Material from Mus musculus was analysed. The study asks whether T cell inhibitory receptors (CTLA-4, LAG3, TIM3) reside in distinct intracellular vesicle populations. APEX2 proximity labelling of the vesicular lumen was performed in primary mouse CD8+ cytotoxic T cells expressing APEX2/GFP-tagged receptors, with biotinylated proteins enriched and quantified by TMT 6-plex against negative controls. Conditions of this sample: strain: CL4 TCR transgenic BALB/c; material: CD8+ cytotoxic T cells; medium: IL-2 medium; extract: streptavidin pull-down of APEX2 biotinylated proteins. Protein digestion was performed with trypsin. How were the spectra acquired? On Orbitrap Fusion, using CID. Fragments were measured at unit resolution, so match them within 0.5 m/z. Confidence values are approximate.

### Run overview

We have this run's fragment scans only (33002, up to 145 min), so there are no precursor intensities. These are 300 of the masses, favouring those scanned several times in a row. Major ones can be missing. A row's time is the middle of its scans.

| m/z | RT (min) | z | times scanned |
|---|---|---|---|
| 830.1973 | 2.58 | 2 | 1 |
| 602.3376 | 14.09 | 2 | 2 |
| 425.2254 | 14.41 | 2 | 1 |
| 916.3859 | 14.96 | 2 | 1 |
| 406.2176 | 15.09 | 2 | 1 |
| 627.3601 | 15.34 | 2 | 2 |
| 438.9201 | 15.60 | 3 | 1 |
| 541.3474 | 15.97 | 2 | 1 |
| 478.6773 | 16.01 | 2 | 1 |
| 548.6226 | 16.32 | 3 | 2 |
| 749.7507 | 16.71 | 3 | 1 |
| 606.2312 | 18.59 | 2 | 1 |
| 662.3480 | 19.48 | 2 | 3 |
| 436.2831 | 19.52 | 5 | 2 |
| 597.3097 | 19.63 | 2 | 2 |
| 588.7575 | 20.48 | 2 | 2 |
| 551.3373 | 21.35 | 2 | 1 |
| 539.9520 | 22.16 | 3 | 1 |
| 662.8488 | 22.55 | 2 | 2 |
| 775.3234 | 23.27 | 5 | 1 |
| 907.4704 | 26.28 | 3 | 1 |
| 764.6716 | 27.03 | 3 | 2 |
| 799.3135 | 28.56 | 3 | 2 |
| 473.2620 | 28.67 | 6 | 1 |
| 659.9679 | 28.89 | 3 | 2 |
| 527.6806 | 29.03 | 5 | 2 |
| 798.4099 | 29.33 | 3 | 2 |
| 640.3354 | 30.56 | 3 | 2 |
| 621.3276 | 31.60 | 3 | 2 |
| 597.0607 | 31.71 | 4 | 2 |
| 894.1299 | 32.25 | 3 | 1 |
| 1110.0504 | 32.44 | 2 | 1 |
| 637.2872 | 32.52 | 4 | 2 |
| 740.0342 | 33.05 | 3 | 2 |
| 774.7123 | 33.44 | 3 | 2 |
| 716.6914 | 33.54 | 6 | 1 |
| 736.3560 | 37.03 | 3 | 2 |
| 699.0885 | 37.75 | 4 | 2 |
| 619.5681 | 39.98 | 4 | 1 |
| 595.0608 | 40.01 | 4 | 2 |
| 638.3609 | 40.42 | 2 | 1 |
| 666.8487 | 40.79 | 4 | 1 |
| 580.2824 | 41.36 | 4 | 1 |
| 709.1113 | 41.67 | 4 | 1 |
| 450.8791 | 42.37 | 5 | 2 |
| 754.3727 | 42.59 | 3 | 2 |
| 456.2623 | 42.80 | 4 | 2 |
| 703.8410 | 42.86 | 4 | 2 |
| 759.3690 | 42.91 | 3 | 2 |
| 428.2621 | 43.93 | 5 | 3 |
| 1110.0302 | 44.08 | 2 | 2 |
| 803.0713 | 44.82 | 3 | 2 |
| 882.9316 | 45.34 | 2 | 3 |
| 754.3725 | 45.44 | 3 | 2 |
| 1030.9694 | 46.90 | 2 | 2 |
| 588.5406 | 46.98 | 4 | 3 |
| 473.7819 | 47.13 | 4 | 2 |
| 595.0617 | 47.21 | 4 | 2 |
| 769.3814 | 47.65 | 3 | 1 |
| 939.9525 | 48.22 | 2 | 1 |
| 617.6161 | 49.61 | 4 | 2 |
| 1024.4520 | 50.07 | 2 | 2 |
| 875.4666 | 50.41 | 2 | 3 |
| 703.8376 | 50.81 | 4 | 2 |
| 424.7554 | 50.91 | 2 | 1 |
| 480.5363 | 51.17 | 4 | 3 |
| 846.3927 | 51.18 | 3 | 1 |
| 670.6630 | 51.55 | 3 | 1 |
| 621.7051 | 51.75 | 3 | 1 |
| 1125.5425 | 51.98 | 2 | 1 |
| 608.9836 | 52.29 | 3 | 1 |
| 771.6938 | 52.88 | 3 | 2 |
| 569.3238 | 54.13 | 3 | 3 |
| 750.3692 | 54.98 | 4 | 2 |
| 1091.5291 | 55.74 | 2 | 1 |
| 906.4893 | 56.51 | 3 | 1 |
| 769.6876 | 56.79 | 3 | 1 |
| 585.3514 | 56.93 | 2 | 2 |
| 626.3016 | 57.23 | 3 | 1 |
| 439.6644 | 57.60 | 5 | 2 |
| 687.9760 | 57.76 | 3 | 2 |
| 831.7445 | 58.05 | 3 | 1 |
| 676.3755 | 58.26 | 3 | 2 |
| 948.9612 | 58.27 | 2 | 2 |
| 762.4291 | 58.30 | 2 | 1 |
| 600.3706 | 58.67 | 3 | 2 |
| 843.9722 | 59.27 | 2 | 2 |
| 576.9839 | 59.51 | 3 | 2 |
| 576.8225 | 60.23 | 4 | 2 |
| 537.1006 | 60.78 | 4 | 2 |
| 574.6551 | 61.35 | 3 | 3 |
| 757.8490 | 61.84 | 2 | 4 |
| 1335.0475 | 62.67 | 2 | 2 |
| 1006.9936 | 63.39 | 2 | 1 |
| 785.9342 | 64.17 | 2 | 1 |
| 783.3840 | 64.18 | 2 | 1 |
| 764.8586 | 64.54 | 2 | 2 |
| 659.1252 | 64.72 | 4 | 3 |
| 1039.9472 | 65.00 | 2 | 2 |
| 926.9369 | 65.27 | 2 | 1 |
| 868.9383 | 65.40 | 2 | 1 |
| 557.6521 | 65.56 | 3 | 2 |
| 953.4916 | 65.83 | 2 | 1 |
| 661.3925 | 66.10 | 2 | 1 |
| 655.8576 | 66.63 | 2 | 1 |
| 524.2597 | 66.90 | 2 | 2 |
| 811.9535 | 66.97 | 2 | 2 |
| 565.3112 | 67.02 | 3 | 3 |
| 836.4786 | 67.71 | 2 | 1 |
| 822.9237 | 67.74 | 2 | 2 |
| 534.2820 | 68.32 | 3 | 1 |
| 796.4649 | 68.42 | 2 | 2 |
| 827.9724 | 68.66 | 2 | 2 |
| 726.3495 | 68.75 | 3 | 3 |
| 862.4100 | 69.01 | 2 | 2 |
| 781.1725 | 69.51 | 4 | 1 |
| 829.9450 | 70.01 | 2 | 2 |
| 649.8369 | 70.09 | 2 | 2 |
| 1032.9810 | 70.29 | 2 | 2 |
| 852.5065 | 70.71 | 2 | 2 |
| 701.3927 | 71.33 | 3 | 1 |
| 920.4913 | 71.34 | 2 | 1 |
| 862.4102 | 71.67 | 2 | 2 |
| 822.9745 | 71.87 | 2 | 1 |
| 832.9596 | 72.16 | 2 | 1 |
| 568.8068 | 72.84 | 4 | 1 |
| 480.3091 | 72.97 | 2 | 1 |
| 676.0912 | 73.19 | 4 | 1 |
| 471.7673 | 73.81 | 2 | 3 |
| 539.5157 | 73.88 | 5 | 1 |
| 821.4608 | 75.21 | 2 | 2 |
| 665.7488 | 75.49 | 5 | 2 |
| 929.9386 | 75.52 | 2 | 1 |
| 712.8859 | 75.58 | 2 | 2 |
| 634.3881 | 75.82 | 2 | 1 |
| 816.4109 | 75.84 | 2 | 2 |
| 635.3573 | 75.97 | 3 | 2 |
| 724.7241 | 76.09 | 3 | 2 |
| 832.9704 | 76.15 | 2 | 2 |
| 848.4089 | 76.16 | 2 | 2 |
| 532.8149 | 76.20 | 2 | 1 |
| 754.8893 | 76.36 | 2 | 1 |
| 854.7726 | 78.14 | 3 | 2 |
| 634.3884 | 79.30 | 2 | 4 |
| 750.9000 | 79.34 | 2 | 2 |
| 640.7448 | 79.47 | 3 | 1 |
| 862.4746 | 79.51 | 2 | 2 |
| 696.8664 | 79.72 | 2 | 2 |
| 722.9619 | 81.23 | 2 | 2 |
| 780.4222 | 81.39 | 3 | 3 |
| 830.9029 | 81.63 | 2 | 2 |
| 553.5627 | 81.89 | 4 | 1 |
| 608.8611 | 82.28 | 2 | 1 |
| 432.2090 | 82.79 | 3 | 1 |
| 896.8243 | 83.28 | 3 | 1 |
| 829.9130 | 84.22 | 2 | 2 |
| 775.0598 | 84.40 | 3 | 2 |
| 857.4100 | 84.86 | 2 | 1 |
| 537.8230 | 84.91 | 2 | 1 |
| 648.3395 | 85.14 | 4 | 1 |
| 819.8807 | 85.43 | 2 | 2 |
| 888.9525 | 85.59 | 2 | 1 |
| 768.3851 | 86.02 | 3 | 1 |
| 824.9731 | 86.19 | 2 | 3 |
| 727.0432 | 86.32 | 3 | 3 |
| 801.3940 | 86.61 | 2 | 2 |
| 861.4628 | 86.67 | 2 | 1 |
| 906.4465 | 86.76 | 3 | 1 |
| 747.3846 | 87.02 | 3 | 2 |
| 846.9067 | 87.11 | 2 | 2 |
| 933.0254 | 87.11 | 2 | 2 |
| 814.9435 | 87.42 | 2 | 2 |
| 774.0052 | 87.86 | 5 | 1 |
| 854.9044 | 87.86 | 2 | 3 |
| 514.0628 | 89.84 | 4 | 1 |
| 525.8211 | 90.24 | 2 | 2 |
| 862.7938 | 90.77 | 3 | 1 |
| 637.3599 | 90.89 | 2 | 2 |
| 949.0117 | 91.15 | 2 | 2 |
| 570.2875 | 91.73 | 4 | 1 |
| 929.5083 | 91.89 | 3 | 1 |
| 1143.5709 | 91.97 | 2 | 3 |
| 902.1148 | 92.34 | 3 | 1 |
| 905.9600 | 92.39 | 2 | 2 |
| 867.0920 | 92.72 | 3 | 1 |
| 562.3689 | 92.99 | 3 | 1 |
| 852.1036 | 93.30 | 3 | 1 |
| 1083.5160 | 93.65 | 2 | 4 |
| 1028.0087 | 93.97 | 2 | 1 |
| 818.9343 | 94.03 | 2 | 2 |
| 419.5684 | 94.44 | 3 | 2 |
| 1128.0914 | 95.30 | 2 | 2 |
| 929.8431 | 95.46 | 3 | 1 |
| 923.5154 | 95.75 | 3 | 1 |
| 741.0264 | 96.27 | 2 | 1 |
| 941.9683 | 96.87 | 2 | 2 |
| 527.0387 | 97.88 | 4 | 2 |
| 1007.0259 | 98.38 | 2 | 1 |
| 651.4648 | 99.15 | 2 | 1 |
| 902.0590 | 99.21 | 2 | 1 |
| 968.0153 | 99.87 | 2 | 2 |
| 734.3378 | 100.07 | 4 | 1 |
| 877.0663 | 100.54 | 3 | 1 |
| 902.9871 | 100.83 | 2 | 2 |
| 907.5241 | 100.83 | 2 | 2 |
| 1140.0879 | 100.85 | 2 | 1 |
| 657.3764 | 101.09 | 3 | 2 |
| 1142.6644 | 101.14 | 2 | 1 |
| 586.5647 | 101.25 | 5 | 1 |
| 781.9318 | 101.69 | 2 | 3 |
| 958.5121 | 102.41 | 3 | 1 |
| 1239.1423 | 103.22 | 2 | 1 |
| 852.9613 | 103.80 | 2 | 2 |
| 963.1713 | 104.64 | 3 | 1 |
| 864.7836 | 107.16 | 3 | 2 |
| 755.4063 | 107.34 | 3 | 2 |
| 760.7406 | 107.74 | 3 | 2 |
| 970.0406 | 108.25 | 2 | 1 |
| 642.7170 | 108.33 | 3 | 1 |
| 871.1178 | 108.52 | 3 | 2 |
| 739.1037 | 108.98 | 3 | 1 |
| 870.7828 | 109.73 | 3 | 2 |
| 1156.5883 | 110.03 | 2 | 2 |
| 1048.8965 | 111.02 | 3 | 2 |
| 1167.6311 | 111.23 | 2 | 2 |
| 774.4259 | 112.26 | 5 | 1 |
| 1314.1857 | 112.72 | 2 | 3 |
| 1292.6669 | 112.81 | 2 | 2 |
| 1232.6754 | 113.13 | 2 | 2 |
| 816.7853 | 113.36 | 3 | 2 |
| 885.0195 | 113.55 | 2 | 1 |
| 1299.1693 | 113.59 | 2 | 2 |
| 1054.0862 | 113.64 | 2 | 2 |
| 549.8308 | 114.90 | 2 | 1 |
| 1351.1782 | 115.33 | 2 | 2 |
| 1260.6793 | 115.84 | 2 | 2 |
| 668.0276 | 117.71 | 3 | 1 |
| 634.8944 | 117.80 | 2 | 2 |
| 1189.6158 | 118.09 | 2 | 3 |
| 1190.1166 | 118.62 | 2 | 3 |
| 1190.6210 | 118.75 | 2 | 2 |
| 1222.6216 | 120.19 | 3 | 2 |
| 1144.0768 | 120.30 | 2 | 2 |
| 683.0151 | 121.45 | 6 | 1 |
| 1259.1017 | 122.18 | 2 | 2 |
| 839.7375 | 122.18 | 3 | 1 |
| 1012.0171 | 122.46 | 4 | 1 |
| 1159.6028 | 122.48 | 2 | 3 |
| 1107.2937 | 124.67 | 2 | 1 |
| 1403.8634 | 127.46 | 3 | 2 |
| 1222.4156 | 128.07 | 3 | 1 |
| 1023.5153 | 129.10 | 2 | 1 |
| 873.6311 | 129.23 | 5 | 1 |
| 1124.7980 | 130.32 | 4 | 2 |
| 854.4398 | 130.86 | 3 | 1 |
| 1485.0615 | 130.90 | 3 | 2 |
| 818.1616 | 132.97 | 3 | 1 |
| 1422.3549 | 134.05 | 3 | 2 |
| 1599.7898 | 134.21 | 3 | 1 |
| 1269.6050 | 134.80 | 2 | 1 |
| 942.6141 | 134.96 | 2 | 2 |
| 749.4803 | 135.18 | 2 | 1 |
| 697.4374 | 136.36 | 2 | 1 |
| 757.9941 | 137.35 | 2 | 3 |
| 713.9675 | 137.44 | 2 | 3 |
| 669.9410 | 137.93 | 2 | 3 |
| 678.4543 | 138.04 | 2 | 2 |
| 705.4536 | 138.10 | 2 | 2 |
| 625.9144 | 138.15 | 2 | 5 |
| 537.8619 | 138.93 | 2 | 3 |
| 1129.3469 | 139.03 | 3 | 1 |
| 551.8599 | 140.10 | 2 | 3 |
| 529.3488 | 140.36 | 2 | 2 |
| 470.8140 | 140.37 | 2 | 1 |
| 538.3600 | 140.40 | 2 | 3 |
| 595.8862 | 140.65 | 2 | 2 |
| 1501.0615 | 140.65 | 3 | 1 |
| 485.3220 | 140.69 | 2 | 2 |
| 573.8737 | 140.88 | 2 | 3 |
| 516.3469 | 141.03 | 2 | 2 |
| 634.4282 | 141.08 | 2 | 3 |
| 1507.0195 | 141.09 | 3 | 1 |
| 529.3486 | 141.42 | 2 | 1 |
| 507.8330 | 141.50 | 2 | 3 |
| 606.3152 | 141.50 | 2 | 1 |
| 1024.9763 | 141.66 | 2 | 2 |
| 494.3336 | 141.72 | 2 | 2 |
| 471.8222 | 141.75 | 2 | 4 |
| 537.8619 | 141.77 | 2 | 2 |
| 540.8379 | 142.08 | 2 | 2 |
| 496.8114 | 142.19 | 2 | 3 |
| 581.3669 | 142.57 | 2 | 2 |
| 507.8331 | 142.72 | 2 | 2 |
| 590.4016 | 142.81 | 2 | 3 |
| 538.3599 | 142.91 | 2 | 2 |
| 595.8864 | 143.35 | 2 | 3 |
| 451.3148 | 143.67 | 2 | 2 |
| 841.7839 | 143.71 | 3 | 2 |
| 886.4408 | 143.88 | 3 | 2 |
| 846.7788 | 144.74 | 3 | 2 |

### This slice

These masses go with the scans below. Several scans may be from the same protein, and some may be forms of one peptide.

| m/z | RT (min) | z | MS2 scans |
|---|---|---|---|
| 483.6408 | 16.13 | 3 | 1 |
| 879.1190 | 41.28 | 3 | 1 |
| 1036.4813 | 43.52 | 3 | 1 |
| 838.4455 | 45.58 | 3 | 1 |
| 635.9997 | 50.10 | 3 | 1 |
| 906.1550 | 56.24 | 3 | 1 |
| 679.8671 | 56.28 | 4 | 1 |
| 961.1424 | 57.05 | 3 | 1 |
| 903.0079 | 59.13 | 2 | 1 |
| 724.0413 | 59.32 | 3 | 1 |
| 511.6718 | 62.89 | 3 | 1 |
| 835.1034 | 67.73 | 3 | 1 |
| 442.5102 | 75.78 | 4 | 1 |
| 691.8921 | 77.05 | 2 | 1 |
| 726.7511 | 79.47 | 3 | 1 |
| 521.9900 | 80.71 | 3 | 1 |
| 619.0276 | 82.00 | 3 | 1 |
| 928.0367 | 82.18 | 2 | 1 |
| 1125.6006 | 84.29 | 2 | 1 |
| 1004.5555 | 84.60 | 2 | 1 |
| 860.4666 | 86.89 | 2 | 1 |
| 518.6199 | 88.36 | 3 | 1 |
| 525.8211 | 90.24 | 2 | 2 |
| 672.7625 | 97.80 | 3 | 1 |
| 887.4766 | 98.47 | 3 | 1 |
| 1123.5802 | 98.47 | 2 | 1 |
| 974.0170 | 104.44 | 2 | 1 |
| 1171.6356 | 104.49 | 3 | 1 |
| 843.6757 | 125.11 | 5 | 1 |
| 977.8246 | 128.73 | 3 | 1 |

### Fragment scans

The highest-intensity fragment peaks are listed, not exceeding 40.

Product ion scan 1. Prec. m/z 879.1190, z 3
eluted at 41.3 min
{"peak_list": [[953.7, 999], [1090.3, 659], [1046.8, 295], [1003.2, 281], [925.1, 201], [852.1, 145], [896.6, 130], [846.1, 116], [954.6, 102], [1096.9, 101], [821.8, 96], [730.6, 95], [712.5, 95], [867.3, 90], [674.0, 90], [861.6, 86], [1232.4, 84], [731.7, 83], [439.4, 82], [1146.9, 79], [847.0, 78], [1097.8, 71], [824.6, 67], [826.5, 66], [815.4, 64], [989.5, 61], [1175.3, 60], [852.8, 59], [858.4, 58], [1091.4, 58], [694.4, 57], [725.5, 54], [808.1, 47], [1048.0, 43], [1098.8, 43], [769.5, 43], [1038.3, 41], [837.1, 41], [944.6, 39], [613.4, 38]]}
Fragment annotation:
ion	m/z
y_7	725.5
y_9 +YT	989.5
y_10++ +K(tmt)	674.0
y_16++	925.1
y_17++ +G	953.7
y_18++ +V	1003.2
y_19++ +S	1046.8
y_20++ +S	1090.3
y_21++ +L	1146.9
y_22++ +G	1175.3
y_24++ +GG	1232.4
y_24+++	821.8
y_17-H2O++	944.6
b_6-H2O	439.4
b_8-H2O	613.4
b_9-H2O	712.5
b_10-H2O	769.5
y_11++ or b_9	730.6
y_15++ or b_18-H2O++	896.6
Proposed peptide: ATGGGLSSVGGGSSTIK(tmt)YTTTSSSSR, high, 99%
From: Keratin, type II cytoskeletal 6B (KRT6B, P04259, Homo sapiens) (or a close relative), a common contaminant

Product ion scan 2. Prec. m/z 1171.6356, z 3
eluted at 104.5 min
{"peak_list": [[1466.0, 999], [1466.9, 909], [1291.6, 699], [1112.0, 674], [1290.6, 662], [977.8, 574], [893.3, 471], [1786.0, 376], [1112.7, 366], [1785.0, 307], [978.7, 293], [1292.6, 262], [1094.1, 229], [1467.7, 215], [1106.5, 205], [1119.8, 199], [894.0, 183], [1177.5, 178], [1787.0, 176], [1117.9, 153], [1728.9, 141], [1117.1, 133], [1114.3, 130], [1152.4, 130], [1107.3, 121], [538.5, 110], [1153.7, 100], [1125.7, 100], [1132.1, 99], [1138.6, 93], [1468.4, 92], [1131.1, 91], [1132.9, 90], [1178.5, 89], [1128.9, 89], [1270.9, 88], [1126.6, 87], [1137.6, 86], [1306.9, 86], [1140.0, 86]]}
Fragment annotation:
ion	m/z
y_5++	538.5
y_12	1785.0
y_12++	893.3
y_16++	1112.0
b_7	1106.5
b_8 +A	1177.5
b_9 +I	1290.6
y_22-H2O++	1468.4
b_8 isotope	1178.5
y_12 isotope	1786.0
Proposed peptide: (tmt)-VTEEC(cam)EEAIPQLVPIGETPDK(tmt)ENVK(tmt) picked at isotope +1, fairly high, 90%
From: Ribosomal L1 domain-containing protein 1 (Rsl1d1, Q8BVY0)

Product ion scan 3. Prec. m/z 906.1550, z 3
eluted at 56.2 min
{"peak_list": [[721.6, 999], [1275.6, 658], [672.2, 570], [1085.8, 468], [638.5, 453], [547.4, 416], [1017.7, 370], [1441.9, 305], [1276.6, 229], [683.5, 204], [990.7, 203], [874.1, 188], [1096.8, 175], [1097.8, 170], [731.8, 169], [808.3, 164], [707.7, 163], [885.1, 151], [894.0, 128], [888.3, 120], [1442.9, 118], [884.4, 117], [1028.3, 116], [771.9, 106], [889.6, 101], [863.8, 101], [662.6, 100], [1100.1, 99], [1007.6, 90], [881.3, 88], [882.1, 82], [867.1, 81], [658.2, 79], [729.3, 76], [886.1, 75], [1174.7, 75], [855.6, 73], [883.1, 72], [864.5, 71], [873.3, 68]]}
Fragment annotation:
ion	m/z
y_3 +GNK(tmt)	547.4
y_4 +N(deam)	662.6
y_8	1007.6
y_12	1275.6
y_12++	638.5
y_15++ +PAV	771.9
y_20++	1017.7
b_4	683.5
b_7 +PPL	990.7
b_9 +PS	1174.7
b_11++ +PA	672.2
b_12 +V	1441.9
b_12++	721.6
b_20++	1028.3
b_21++ +N(deam)	1085.8
y_12 isotope	1276.6
b_12 isotope	1442.9
Proposed peptide: (tmt)-RPAEPPLPSPAVPGGGSGSNN(deam)GNK(tmt), fairly high, 90%
From: Ribonucleoprotein PTB-binding 1 (Raver1, Q9CW46)

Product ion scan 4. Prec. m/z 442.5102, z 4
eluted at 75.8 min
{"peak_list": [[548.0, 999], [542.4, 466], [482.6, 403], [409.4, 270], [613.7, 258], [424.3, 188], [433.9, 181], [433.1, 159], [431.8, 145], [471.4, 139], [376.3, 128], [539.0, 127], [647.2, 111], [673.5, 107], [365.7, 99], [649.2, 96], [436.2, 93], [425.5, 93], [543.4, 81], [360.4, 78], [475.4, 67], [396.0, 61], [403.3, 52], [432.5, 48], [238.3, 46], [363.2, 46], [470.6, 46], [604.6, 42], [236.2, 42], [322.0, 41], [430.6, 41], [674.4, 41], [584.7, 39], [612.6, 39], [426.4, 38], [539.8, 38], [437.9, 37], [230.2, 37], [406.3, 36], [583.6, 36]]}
Fragment annotation:
ion	m/z
y_1 +K(tmt)	376.3
y_2 +V	475.4
y_2++	238.3
y_3 +H	612.6
y_6++ +THL	482.6
y_7++ +M	548.0
y_7+++	365.7
y_8++ +M	613.7
y_8+++	409.4
y_9++ +A	649.2
y_9+++	433.1
b_2 +(tmt)-LQ	471.4
b_3 +A	542.4
b_4 +M	673.5
b_9++	647.2
y_7-H2O++	539.0
y_5++ or b_9+++	431.8
b_3 isotope	543.4
b_4 isotope	674.4
Proposed peptide: (tmt)-LQAMMTHLHVK(tmt), high, 99%
From: Forkhead box protein P1 (Foxp1, P58462)

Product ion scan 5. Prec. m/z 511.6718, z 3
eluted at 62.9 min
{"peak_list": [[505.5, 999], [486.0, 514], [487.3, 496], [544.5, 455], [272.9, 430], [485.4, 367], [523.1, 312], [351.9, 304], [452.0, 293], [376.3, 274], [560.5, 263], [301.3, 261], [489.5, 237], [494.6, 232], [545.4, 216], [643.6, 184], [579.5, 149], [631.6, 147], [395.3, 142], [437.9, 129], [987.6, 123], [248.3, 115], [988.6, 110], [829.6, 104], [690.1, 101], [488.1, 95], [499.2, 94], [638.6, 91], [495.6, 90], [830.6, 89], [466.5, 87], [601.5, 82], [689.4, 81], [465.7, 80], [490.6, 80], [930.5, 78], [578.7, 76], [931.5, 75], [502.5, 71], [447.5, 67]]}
Fragment annotation:
ion	m/z
y_1 +K(tmt)	376.3
y_2 +A	447.5
y_3 +I	560.5
y_4 +A	631.6
b_4++	452.0
b_5++ +A	487.3
b_7++ +IA	579.5
Proposed peptide: (tmt)-LDSK(tmt)AIAK(tmt), high, 98%
From: WD repeat and FYVE domain-containing protein 3 (Wdfy3, Q6VNB8)

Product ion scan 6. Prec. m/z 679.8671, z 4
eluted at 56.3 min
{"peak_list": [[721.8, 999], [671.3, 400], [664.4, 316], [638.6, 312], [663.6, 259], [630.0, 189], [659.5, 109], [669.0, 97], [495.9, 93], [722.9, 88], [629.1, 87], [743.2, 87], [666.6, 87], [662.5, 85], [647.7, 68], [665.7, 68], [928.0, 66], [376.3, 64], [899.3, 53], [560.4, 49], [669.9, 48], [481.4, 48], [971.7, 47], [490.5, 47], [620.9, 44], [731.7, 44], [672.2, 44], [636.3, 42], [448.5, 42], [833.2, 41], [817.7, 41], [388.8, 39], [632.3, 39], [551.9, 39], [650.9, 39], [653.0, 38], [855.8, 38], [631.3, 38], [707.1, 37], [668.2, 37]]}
Same neutral mass as scan 3, in a different charge state and at about the same time. Shared peaks include scan 3's b_12++, y_4 and y_12++.
Fragment annotation:
ion	m/z
y_1 +K(tmt)	376.3
y_2 +N	490.5
y_4 +N(deam)G	662.5
y_12++	638.6
b_7++	495.9
b_12++	721.8
b_17++	899.3
Proposed peptide: (tmt)-RPAEPPLPSPAVPGGGSGSNN(deam)GNK(tmt), low, 50%; alternatively (tmt)-RPAEPPLPSPAVPGGGSGSNNGN(deam)K(tmt), very low, 10%
From: Ribonucleoprotein PTB-binding 1 (Raver1, Q9CW46), if the peptide is right

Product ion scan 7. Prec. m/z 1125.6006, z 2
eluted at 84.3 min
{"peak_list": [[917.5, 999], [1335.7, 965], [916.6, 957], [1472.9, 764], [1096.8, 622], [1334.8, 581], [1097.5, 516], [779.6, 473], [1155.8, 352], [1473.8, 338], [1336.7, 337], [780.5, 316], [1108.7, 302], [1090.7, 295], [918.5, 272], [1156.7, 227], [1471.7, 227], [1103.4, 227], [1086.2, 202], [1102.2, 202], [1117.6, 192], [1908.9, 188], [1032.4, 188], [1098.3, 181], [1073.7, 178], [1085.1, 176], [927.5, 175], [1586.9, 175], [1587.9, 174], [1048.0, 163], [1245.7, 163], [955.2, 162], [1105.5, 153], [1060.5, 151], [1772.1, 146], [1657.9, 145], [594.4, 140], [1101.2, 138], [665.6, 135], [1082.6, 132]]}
Fragment annotation:
ion	m/z
y_8	916.6
y_11 +LTD	1245.7
y_13 +PE	1471.7
b_3 +(tmt)-IHN	594.4
b_4 +A	665.6
b_5 +N	779.6
b_10	1334.8
a_8	1090.7
Proposed peptide: (tmt)-IHNANPELTDGQIQAMLR, fairly high, 90%
From: Acetyl-CoA carboxylase 1 (Acaca, Q5SWU9)

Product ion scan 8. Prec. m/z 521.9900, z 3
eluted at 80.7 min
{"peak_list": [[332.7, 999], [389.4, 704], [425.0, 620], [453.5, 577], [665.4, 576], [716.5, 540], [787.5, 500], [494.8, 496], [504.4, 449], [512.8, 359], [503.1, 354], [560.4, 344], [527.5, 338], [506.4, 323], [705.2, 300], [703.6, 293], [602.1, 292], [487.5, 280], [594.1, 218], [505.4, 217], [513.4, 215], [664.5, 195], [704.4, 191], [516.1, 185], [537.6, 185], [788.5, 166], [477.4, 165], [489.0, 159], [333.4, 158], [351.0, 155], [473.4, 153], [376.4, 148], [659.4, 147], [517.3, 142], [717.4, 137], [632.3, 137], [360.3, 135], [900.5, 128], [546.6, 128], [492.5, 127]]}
Fragment annotation:
ion	m/z
y_3 +GQR	360.3
y_4 +L	473.4
y_5 +S	560.4
y_6 +V	659.4
y_7 +G	716.5
y_8 +A	787.5
y_9 +L	900.5
y_12++ +LIH	632.3
b_3 +(tmt)-ALI	527.5
b_4 +H	664.5
b_4++	332.7
b_5++ +L	389.4
b_6++ +A	425.0
b_7++ +G	453.5
b_8++ +V	503.1
b_9++ +S	546.6
b_9-H2O++	537.6
b_10-H2O++	594.1
precursor-H2O+++	516.1
y_7 isotope	717.4
y_8 isotope	788.5
Proposed peptide: (tmt)-ALIHLAGVSLGQR, high, 99%
From: DNA (cytosine-5)-methyltransferase 1 (Dnmt1, P13864)

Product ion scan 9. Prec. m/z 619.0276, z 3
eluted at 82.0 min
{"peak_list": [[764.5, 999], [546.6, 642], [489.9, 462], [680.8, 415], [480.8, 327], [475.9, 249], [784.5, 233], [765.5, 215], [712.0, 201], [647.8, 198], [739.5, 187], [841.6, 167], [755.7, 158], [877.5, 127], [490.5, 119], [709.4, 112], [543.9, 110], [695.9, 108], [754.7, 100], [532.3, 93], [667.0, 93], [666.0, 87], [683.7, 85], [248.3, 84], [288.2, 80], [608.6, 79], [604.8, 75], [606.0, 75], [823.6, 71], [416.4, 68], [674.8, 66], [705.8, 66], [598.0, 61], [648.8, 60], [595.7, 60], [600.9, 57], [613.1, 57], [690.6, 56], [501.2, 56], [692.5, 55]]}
Fragment annotation:
ion	m/z
y_2 +LR	288.2
y_6	764.5
y_7 +L	877.5
b_4	683.7
b_5 +A	754.7
b_6 +S	841.6
b_7++ +H	489.9
b_8++ +L	546.6
b_12++	784.5
b_6-H2O	823.6
b_7-H2O++	480.8
y_6 isotope	765.5
Proposed peptide: (tmt)-QVLIASHLPSYELR, high, 99%
From: Acetyl-CoA carboxylase 1 (Acaca, Q5SWU9) (or a close relative)

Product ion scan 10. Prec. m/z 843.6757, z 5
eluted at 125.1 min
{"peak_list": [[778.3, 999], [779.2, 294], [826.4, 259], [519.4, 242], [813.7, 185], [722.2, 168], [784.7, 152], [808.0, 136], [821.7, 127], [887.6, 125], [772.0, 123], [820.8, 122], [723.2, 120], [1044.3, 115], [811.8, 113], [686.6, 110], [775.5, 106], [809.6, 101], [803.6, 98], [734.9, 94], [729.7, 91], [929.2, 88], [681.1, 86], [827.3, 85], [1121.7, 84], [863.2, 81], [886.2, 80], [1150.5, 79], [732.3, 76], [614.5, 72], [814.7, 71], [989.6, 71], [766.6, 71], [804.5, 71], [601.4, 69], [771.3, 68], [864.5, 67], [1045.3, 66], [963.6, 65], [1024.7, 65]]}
Fragment annotation:
ion	m/z
y_10++	681.1
y_11++ +P	729.7
y_12++ +P	778.3
y_13++ +A	813.7
y_14++ +V	863.2
b_7	775.5
b_20++	929.2
b_22++ +MV	1044.3
Proposed peptide: (tmt)-GSSGASVAAAAAAAVAVVESMVTATEVAPPPPPVEVPIRK(tmt) picked at isotope +1, low, 60%
From: Chromodomain-helicase-DNA-binding protein 4 (Chd4, Q6PDQ2), if the peptide is right

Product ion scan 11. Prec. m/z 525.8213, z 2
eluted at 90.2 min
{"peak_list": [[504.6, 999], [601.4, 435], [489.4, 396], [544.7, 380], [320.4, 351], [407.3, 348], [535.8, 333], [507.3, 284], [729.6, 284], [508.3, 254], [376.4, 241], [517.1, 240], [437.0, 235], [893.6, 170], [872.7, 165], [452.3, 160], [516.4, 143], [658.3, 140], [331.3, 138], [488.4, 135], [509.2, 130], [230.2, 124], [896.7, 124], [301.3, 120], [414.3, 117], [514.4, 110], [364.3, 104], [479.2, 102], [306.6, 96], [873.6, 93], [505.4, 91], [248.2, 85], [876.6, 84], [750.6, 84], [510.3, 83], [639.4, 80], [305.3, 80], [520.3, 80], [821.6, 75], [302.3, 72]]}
Fragment annotation:
ion	m/z
y_6	750.6
b_1 +(tmt)-A	301.3
b_2 +I	414.3
b_4 +LM	658.3
b_5 +A	729.6
b_6 +F	876.6
y_2-NH3	305.3
y_4-NH3	507.3
precursor-H2O++	517.1
Proposed peptide: (tmt)-AILMAFR, fairly high, 95%
From: Periodic tryptophan protein 2 homolog (Pwp2, Q8BU03)

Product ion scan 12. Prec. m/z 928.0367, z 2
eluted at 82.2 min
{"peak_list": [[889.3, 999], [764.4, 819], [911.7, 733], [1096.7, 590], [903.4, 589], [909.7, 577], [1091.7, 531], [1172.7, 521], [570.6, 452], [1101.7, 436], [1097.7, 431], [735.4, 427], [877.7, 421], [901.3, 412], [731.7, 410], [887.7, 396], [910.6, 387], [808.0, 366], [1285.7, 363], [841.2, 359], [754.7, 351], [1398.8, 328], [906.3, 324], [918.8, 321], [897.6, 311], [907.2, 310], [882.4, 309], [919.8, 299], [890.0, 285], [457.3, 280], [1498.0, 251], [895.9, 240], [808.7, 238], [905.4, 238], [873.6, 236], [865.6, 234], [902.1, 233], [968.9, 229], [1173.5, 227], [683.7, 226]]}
The same neutral mass as scan 9, in a different charge state and at about the same time. Recurring here: that scan's b_4, b_5, y_6 and y_7.
Fragment annotation:
ion	m/z
y_6	764.4
y_7 +L	877.7
y_9 +SH	1101.7
y_10 +A	1172.7
y_11 +I	1285.7
y_12 +L	1398.8
y_13 +V	1498.0
b_2 +(tmt)-QV	457.3
b_3 +L	570.6
b_4 +I	683.7
b_5 +A	754.7
b_8 +SHL	1091.7
precursor-H2O++	918.8
y_10 isotope	1173.5
Proposed peptide: (tmt)-QVLIASHLPSYELR, high, 99%
From: Acetyl-CoA carboxylase 1 (Acaca, Q5SWU9) (or a close relative)

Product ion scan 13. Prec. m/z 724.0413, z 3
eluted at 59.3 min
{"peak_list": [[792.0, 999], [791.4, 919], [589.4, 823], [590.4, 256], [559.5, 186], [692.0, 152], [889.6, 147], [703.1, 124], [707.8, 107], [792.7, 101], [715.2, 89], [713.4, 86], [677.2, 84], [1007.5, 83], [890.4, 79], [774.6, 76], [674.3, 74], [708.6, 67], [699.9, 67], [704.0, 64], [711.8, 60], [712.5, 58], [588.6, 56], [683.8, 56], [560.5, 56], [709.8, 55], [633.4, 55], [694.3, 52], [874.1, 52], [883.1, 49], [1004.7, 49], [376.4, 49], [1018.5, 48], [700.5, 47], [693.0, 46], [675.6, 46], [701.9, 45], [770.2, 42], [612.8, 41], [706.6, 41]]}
Fragment annotation:
ion	m/z
y_5	589.4
b_7++	677.2
Proposed peptide: (tmt)-TC(cam)VFEK(tmt)ENDPSVMR, medium, 80%
From: Acetyl-CoA carboxylase 1 (Acaca, Q5SWU9), if the peptide is right

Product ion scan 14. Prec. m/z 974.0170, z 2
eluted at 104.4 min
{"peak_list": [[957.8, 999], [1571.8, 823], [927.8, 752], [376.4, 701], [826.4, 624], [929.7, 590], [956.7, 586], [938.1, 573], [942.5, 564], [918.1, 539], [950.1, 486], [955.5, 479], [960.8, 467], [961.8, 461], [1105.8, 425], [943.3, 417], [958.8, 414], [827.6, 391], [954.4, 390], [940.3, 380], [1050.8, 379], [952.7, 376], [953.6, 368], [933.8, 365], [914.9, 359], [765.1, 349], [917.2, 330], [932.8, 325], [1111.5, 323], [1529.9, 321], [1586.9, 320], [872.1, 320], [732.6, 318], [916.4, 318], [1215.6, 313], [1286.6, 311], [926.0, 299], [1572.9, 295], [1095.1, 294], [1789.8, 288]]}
Fragment annotation:
ion	m/z
y_1 +K(tmt)	376.4
y_5	732.6
y_12	1529.9
y_13 +G	1586.9
b_6	827.6
b_9 +AMW	1215.6
b_10 +A	1286.6
b_13 +LGD	1571.8
b_13 isotope	1572.9
Proposed peptide: (tmt)-MGPPSQAMWALGDK(tmt), high, 99%
From: Acetyl-CoA carboxylase 1 (Acaca, Q5SWU9)

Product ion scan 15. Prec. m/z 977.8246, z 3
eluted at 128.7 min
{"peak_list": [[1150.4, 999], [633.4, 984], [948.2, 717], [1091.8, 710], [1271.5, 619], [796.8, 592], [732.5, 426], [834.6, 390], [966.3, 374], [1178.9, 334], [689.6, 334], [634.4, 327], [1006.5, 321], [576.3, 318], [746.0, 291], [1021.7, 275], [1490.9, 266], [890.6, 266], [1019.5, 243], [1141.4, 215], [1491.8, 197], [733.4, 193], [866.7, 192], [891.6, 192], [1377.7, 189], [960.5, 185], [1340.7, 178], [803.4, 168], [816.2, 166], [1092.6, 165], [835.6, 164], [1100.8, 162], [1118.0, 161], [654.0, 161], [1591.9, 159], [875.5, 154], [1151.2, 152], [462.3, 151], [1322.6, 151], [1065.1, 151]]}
Fragment annotation: nothing assigned
Proposed peptide: no confident match

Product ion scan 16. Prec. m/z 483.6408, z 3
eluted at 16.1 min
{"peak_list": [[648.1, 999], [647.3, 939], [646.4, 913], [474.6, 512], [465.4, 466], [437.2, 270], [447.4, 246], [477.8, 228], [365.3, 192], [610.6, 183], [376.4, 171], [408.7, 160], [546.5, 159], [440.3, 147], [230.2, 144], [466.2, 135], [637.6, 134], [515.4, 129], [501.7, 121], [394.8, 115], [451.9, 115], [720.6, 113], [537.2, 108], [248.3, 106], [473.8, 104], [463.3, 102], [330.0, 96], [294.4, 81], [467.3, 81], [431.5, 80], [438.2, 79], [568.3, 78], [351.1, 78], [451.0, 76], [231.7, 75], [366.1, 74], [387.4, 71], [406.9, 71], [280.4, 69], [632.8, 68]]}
Fragment annotation:
ion	m/z
y_1 +K(tmt)	376.4
y_2 +A	447.4
y_5 +SGE	720.6
b_1++ +(tmt)-K(tmt)	294.4
b_2++ +A	330.0
b_3++ +A	365.3
y_6-H2O++	387.4
precursor-H2O+++	477.8
Proposed peptide: (tmt)-K(tmt)AASGEAK(tmt), fairly high, 90%

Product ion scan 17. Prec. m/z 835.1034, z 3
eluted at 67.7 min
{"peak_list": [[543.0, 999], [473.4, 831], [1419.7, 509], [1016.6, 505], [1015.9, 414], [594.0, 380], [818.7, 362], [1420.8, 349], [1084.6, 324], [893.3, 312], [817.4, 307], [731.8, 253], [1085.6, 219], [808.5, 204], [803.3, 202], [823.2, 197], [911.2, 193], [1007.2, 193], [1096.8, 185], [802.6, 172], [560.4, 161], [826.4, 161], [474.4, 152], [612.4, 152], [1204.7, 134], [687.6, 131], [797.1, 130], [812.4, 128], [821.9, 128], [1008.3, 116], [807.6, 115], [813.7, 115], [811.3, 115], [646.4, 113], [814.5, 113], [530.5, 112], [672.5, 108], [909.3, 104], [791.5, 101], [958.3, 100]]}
Fragment annotation:
ion	m/z
y_2 +PK(tmt)	473.4
y_4 +DV	687.6
y_8	1084.6
y_8++	543.0
b_9	1204.7
b_10++ +S	646.4
b_11 +Q	1419.7
b_13++ +PQ	823.2
b_15++ +N(deam)G	909.3
b_17++ +DV	1015.9
b_9-H2O++	594.0
b_17-H2O++	1007.2
y_2 isotope	474.4
y_8 isotope	1085.6
b_11 isotope	1420.8
Proposed peptide: (tmt)-LQETSDTSLSQPQN(deam)GDVPK(tmt), low, 50%
From: ATP-dependent RNA helicase DDX18 (Ddx18, Q8K363), if the peptide is right

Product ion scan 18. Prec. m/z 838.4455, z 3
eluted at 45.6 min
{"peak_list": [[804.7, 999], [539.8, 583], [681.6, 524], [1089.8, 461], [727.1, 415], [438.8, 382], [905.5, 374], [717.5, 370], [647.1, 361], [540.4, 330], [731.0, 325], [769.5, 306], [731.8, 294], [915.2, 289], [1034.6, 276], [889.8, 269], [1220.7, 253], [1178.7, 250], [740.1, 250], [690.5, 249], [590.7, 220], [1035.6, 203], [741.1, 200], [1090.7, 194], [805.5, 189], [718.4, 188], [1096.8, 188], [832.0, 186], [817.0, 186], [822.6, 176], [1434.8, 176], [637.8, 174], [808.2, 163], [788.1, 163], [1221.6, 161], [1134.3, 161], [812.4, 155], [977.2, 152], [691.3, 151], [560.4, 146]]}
Fragment annotation:
ion	m/z
y_7	717.5
y_9 +TS	905.5
y_10 +E	1034.6
y_12 +SV	1220.7
y_14 +TL	1434.8
b_4++	438.8
b_6++ +SD	539.8
b_7++ +T	590.7
b_8++ +L	647.1
b_9++ +S	690.5
b_10++ +V	740.1
b_11++ +E	804.7
y_19-H2O++	1089.8
b_10-H2O++	731.0
b_13-H2O++	889.8
y_7 isotope	718.4
y_10 isotope	1035.6
y_12 isotope	1221.6
Proposed peptide: (tmt)-SK(tmt)SDSDTLSVETSPSSVATR picked at isotope +1, fairly high, 90%
From: DNA (cytosine-5)-methyltransferase 1 (Dnmt1, P13864)

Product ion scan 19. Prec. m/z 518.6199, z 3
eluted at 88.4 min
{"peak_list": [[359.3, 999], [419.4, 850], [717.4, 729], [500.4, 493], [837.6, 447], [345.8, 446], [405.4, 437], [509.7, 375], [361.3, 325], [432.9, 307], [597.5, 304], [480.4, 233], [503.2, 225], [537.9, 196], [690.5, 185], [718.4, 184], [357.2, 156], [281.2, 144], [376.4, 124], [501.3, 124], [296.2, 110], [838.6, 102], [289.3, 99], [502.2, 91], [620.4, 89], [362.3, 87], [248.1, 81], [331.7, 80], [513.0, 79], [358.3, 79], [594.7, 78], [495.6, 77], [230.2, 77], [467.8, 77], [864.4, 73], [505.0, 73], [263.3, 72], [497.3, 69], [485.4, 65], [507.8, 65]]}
Fragment annotation:
ion	m/z
y_2 +WR	361.3
y_5 +GSD	620.4
y_6 +P	717.4
y_6++	359.3
y_7 +F	864.4
y_7++	432.9
y_9++ +PL	537.9
y_10++ +I	594.7
b_2 +(tmt)-HI	480.4
b_3++ +P	289.3
b_4++ +L	345.8
b_5 +F	837.6
b_5++	419.4
b_6++ +P	467.8
b_9++ +GSD	597.5
b_4 or b_10++	690.5
precursor-H2O+++	513.0
y_2 isotope	362.3
y_6 isotope	718.4
b_5 isotope	838.6
Proposed peptide: (tmt)-HIPLFPGSDWR, high, 99%
From: DNA (cytosine-5)-methyltransferase 1 (Dnmt1, P13864)

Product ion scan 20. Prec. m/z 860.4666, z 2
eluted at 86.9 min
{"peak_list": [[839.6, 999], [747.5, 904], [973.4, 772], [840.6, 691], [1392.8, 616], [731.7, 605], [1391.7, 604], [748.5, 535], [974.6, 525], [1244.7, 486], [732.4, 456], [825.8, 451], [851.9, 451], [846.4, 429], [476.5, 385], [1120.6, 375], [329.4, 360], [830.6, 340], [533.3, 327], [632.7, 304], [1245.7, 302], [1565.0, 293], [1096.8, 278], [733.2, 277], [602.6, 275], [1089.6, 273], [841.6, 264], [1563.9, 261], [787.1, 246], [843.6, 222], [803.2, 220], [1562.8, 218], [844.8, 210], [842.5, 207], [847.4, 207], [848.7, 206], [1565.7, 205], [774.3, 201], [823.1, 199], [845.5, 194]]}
Fragment annotation:
ion	m/z
y_9	973.4
y_12 +GVD	1244.7
y_13 +F	1391.7
b_1 +(tmt)-V	329.4
b_2 +F	476.5
b_3 +G	533.3
b_4 +V	632.7
b_5 +D	747.5
b_6-NH3	845.5
precursor-H2O++	851.9
b_5 isotope	748.5
y_9 isotope	974.6
y_12 isotope	1245.7
y_13 isotope	1392.8
Proposed peptide: (tmt)-VFGVDDGSLQQVAR, fairly high, 90%
From: a variant or close relative of Immunity-related GTPase family M protein 3 (Igtp, Q9DCE9)

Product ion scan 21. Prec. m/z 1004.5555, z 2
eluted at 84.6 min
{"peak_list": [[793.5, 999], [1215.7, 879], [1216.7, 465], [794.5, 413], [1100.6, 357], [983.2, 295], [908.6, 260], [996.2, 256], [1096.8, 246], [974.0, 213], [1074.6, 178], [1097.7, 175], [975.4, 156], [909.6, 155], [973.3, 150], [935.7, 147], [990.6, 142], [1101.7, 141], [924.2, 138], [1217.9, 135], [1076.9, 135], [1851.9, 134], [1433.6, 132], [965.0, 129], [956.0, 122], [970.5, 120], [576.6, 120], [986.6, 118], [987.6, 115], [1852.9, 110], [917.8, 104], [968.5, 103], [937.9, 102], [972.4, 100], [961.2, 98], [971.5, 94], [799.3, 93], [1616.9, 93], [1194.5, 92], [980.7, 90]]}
Fragment annotation:
ion	m/z
y_6	793.5
y_7 +D	908.6
b_6	1100.6
b_7 +D	1215.7
b_12++	917.8
b_5-NH3	968.5
y_6 isotope	794.5
y_7 isotope	909.6
b_6 isotope	1101.7
b_7 isotope	1216.7
Proposed peptide: (tmt)-K(tmt)VNNADDFPNLFR, fairly high, 90%
From: Acetyl-CoA carboxylase 1 (Acaca, Q5SWU9)

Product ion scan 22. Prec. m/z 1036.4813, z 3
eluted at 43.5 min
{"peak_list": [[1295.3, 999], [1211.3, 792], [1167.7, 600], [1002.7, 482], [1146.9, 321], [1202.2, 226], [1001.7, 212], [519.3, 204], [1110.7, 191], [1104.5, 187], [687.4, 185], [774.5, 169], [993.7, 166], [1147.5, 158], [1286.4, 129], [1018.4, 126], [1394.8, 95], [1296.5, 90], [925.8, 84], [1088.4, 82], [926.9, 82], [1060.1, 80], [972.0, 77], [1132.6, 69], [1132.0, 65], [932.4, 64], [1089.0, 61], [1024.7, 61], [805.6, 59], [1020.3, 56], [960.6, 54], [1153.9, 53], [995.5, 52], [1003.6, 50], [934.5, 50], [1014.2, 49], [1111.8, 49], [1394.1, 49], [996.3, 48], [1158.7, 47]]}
Fragment annotation:
ion	m/z
y_5	519.3
y_7 +PA	687.4
y_8 +S	774.5
y_10 +SA	932.4
y_12 +N(deam)G	1104.5
y_17++	805.6
y_19++ +EE	934.5
b_18++	1002.7
b_19++ +N(deam)	1060.1
b_20++ +G	1088.4
b_21++ +S	1132.0
b_22++ +A	1167.7
b_23++ +S	1211.3
b_25++ +PA	1295.3
b_27++ +PT	1394.1
b_18-H2O++	993.7
b_23-H2O++	1202.2
b_25-H2O++	1286.4
Proposed peptide: (tmt)-GVGTPEPTNSAEEPEHAAN(deam)GSASPAPTQSS, medium, 75%
From: Receptor-type tyrosine-protein phosphatase C (Ptprc, P06800), if the peptide is right

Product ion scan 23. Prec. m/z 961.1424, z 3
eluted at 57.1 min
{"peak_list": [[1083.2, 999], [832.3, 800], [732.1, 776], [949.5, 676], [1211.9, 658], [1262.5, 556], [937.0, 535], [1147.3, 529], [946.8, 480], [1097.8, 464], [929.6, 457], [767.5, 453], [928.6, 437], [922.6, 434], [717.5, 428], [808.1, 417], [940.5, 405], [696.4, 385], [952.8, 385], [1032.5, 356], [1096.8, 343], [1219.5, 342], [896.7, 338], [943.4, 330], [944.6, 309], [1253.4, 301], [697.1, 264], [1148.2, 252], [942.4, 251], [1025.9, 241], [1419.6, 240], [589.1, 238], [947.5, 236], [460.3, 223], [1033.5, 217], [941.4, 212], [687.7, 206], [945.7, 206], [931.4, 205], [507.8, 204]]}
Fragment annotation:
ion	m/z
y_4	460.3
y_6 +QE	717.5
y_7 +D	832.3
y_10 +EEE	1219.5
y_12 +AE	1419.6
b_5++	507.8
b_8++ +YSQ	696.4
b_9++ +A	732.1
b_10++ +A	767.5
b_12++ +EE	896.7
b_14++ +EE	1025.9
b_15++ +D	1083.2
b_16++ +Q	1147.3
b_17++ +E	1211.9
b_18++ +T	1262.5
b_6++ or y_5	589.1
Proposed peptide: (tmt)-SK(tmt)LPEYSQAAEEEEDQETPSR, high, 99%
From: MKIAA0670 protein (Acin1, Q80TU6)

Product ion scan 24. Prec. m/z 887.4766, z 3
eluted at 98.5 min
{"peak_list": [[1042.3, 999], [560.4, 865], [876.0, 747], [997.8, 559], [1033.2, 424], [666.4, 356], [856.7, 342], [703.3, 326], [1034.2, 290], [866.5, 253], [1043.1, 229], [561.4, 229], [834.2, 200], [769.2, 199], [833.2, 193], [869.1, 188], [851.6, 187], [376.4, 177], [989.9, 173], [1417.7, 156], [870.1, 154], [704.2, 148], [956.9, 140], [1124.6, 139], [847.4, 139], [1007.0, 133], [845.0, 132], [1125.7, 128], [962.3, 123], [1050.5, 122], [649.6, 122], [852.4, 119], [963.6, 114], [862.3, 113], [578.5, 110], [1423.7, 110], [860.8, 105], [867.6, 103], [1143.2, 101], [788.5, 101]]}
Fragment annotation: nothing assigned
Proposed peptide: no peptide assigned

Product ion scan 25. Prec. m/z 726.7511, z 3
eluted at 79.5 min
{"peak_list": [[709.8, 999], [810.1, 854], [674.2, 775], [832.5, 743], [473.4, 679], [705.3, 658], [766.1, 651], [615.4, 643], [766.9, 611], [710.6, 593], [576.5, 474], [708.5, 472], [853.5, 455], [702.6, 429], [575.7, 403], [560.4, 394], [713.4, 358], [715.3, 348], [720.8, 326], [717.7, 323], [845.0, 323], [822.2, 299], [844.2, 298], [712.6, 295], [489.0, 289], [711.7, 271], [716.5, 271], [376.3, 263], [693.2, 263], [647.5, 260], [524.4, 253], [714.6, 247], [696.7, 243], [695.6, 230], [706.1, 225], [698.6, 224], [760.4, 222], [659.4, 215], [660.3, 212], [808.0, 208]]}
Fragment annotation:
ion	m/z
y_1 +K(tmt)	376.3
y_2 +P	473.4
y_3 +S	560.4
y_4 +S	647.5
y_6 +GQ	832.5
b_6++	489.0
b_7++ +A	524.4
b_10++ +SLV	674.2
b_11++ +G	702.6
b_13++ +QS	810.1
b_14++ +S	853.5
precursor-H2O+++	720.8
Proposed peptide: (tmt)-YGLIYHASLVGQSSPK(tmt), high, 99%
From: Nucleolar protein 58 (Nop58, Q6DFW4)

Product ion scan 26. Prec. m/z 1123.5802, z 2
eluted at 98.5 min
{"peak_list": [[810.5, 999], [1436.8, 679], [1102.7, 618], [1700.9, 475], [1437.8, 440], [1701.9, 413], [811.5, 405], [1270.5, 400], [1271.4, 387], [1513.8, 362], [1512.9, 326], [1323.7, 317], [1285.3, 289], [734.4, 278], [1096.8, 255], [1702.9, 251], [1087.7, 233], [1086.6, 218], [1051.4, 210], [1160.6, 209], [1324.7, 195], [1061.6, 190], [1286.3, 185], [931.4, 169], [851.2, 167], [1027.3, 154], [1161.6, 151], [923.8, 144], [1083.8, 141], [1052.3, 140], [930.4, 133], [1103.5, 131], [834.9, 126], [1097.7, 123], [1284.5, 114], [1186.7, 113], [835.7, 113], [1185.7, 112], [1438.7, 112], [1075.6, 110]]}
Fragment annotation:
ion	m/z
y_7	810.5
y_9 +YI	1086.6
y_10 +V	1185.7
y_13 +PVM	1512.9
b_4	734.4
b_6 +PV	930.4
b_7 +M	1061.6
b_8 +V	1160.6
b_9 +Y	1323.7
b_10 +I	1436.8
y_7 isotope	811.5
b_8 isotope	1161.6
b_9 isotope	1324.7
b_10 isotope	1437.8
y_13 isotope	1513.8
Proposed peptide: (tmt)-EC(cam)SQPVMVYIPPQAELR, fairly high, 90%
From: Acetyl-CoA carboxylase 1 (Acaca, Q5SWU9)

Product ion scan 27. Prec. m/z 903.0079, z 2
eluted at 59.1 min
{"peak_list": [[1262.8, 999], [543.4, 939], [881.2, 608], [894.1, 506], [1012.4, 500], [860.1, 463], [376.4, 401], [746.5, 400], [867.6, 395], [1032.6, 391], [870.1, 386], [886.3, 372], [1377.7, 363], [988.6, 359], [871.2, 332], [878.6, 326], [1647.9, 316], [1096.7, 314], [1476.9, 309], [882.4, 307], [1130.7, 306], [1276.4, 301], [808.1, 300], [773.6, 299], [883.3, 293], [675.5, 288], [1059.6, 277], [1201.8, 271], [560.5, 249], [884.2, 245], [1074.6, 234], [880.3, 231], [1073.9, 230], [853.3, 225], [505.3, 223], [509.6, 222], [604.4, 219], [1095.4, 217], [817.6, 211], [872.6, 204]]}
Fragment annotation:
ion	m/z
y_1 +K(tmt)	376.4
y_2 +E	505.3
y_3 +V	604.4
y_4 +A	675.5
y_5 +A	746.5
y_6 +A	817.6
y_9 +SGA	1032.6
y_11 +TE	1262.8
y_12 +D	1377.7
y_13 +V	1476.9
b_3 +(tmt)-VVD	543.4
b_5 +TE	773.6
b_8 +SGA	988.6
b_9 +A	1059.6
b_10 +A	1130.7
b_11 +A	1201.8
precursor-H2O++	894.1
Proposed peptide: (tmt)-VVDTESGAAAAVEK(tmt), high, 99%
From: DNA (cytosine-5)-methyltransferase 1 (Dnmt1, P13864)

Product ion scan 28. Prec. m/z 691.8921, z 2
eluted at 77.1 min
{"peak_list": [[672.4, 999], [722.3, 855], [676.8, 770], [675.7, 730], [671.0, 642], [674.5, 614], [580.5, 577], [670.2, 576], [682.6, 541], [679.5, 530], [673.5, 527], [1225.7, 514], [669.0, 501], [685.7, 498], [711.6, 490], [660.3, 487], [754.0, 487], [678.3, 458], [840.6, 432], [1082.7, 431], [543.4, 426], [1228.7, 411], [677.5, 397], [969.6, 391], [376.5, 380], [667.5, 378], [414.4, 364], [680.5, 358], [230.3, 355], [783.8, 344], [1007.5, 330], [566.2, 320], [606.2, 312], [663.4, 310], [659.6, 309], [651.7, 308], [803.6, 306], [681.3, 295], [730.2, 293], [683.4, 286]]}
Fragment annotation:
ion	m/z
y_1 +K(tmt)	376.5
y_3 +GF	580.5
y_4 +M	711.6
y_5 +E	840.6
y_6 +E	969.6
y_7 +I	1082.7
b_2 +(tmt)-AI	414.4
b_3 +E	543.4
b_4 +E	672.4
b_5 +M	803.6
b_7 +GF	1007.5
b_4 isotope	673.5
Proposed peptide: (tmt)-AIEEMGFK(tmt), high, 99%
From: ATP-dependent RNA helicase DDX18 (Ddx18, Q8K363)

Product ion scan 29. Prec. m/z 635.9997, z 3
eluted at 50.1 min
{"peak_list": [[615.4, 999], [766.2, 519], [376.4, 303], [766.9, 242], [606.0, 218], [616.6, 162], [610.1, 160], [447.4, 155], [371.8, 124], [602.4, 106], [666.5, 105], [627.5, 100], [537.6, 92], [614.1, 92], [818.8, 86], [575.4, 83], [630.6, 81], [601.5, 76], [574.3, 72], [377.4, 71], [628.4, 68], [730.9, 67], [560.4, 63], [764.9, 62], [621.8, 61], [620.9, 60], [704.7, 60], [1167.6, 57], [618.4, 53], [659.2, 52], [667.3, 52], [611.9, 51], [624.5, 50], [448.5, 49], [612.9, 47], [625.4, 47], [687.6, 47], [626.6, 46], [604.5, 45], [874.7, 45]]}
Fragment annotation:
ion	m/z
y_1 +K(tmt)	376.4
y_2 +A	447.4
y_3 +Q	575.4
b_6	874.7
b_8++ +QA	537.6
b_10++ +EE	666.5
b_12++ +QA	766.2
y_1 isotope	377.4
y_2 isotope	448.5
Proposed peptide: (tmt)-DVTEAEQAEEQAK(tmt), fairly high, 90%
From: Transducin beta-like protein 3 (Tbl3, Q8C4J7)

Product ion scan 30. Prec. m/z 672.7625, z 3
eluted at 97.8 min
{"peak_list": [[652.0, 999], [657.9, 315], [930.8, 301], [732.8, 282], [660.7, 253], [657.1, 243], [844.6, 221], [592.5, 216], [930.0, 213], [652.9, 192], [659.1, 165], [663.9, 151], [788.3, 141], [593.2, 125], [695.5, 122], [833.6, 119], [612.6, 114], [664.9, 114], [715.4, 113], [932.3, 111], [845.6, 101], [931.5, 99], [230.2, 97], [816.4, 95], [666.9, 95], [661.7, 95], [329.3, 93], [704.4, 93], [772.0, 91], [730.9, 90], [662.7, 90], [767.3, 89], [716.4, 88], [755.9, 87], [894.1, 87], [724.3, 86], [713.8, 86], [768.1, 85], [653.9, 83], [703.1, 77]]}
Fragment annotation:
ion	m/z
y_4	704.4
y_5 +E	833.6
y_8++ +VK(tmt)D	703.1
y_10++ +GI	788.3
y_11++ +I	844.6
b_1 +(tmt)-V	329.3
b_4 +IGI	612.6
b_7++ +VK(tmt)D	592.5
b_8++ +E	657.1
b_9++ +I	713.8
y_5-NH3	816.4
precursor-H2O+++	666.9
Proposed peptide: (tmt)-VIGIVK(tmt)DEIQSK(tmt), high, 99%
From: Immunity-related GTPase family M protein 3 (Igtp, Q9DCE9)

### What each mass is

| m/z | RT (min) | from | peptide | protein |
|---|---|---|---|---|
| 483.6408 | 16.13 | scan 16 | (tmt)-K(tmt)AASGEAK(tmt) | - |
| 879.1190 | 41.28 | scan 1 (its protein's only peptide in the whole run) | ATGGGLSSVGGGSSTIK(tmt)YTTTSSSSR | KRT6B of Homo sapiens (or a close relative), a contaminant (rests on one peptide) |
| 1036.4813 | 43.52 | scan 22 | (tmt)-GVGTPEPTNSAEEPEHAAN(deam)GSASPAPTQSS (uncertain) | Ptprc, if the peptide is right |
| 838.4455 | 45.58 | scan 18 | (tmt)-SK(tmt)SDSDTLSVETSPSSVATR picked at isotope +1 | Dnmt1 |
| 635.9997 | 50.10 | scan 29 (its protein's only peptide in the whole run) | (tmt)-DVTEAEQAEEQAK(tmt) | Tbl3 (rests on one peptide) |
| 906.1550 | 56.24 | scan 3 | (tmt)-RPAEPPLPSPAVPGGGSGSNN(deam)GNK(tmt) | Raver1 |
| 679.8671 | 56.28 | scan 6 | (tmt)-RPAEPPLPSPAVPGGGSGSNN(deam)GNK(tmt) (uncertain) | Raver1, if the peptide is right |
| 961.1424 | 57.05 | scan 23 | (tmt)-SK(tmt)LPEYSQAAEEEEDQETPSR | Acin1 |
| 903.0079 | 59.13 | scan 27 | (tmt)-VVDTESGAAAAVEK(tmt) | Dnmt1 |
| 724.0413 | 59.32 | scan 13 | (tmt)-TC(cam)VFEK(tmt)ENDPSVMR (uncertain) | Acaca, if the peptide is right |
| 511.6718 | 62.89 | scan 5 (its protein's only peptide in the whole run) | (tmt)-LDSK(tmt)AIAK(tmt) | Wdfy3 (rests on one peptide) |
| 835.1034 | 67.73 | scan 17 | (tmt)-LQETSDTSLSQPQN(deam)GDVPK(tmt) (uncertain) | Ddx18, if the peptide is right |
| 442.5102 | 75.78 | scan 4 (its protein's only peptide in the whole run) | (tmt)-LQAMMTHLHVK(tmt) | Foxp1 (rests on one peptide) |
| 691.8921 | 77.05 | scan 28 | (tmt)-AIEEMGFK(tmt) | Ddx18 |
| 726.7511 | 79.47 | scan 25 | (tmt)-YGLIYHASLVGQSSPK(tmt) | Nop58 |
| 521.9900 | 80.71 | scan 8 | (tmt)-ALIHLAGVSLGQR | Dnmt1 |
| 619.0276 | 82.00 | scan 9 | (tmt)-QVLIASHLPSYELR | Acaca (or a close relative) |
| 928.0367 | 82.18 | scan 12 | (tmt)-QVLIASHLPSYELR | Acaca (or a close relative) |
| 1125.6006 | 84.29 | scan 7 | (tmt)-IHNANPELTDGQIQAMLR | Acaca |
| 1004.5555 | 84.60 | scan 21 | (tmt)-K(tmt)VNNADDFPNLFR | Acaca |
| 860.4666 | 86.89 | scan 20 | (tmt)-VFGVDDGSLQQVAR | a variant or close relative of Igtp |
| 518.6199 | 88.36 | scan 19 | (tmt)-HIPLFPGSDWR | Dnmt1 |
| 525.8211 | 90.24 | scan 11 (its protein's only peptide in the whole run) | (tmt)-AILMAFR | Pwp2 (rests on one peptide) |
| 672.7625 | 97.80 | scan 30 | (tmt)-VIGIVK(tmt)DEIQSK(tmt) | Igtp |
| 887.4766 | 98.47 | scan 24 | unassigned | - |
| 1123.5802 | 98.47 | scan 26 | (tmt)-EC(cam)SQPVMVYIPPQAELR | Acaca |
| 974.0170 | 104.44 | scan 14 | (tmt)-MGPPSQAMWALGDK(tmt) | Acaca |
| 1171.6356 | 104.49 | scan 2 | (tmt)-VTEEC(cam)EEAIPQLVPIGETPDK(tmt)ENVK(tmt) picked at isotope +1 | Rsl1d1 |
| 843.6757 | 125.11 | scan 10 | (tmt)-GSSGASVAAAAAAAVAVVESMVTATEVAPPPPPVEVPIRK(tmt) picked at isotope +1 (uncertain) | Chd4, if the peptide is right |
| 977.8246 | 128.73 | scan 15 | unassigned | - |

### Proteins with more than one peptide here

- Scans 7, 9, 12, 14, 21 and 26: 5 peptides of Acetyl-CoA carboxylase 1 (Acaca, Q5SWU9). These scans cover residues 229-242, 322-334, 1082-1095, 2072-2088 and 2231-2248 of its 2345 residues. 1 of the peptides could also come from a close relative. Scan 13 may belong here too.
- Scans 8, 18, 19 and 27: 4 peptides of DNA (cytosine-5)-methyltransferase 1 (Dnmt1, P13864). These scans cover residues 138-157, 203-216, 589-601 and 1430-1440 of its 1620 residues.
- Scans 20 and 30: 2 peptides of Immunity-related GTPase family M protein 3 (Igtp, Q9DCE9) or of its close relatives.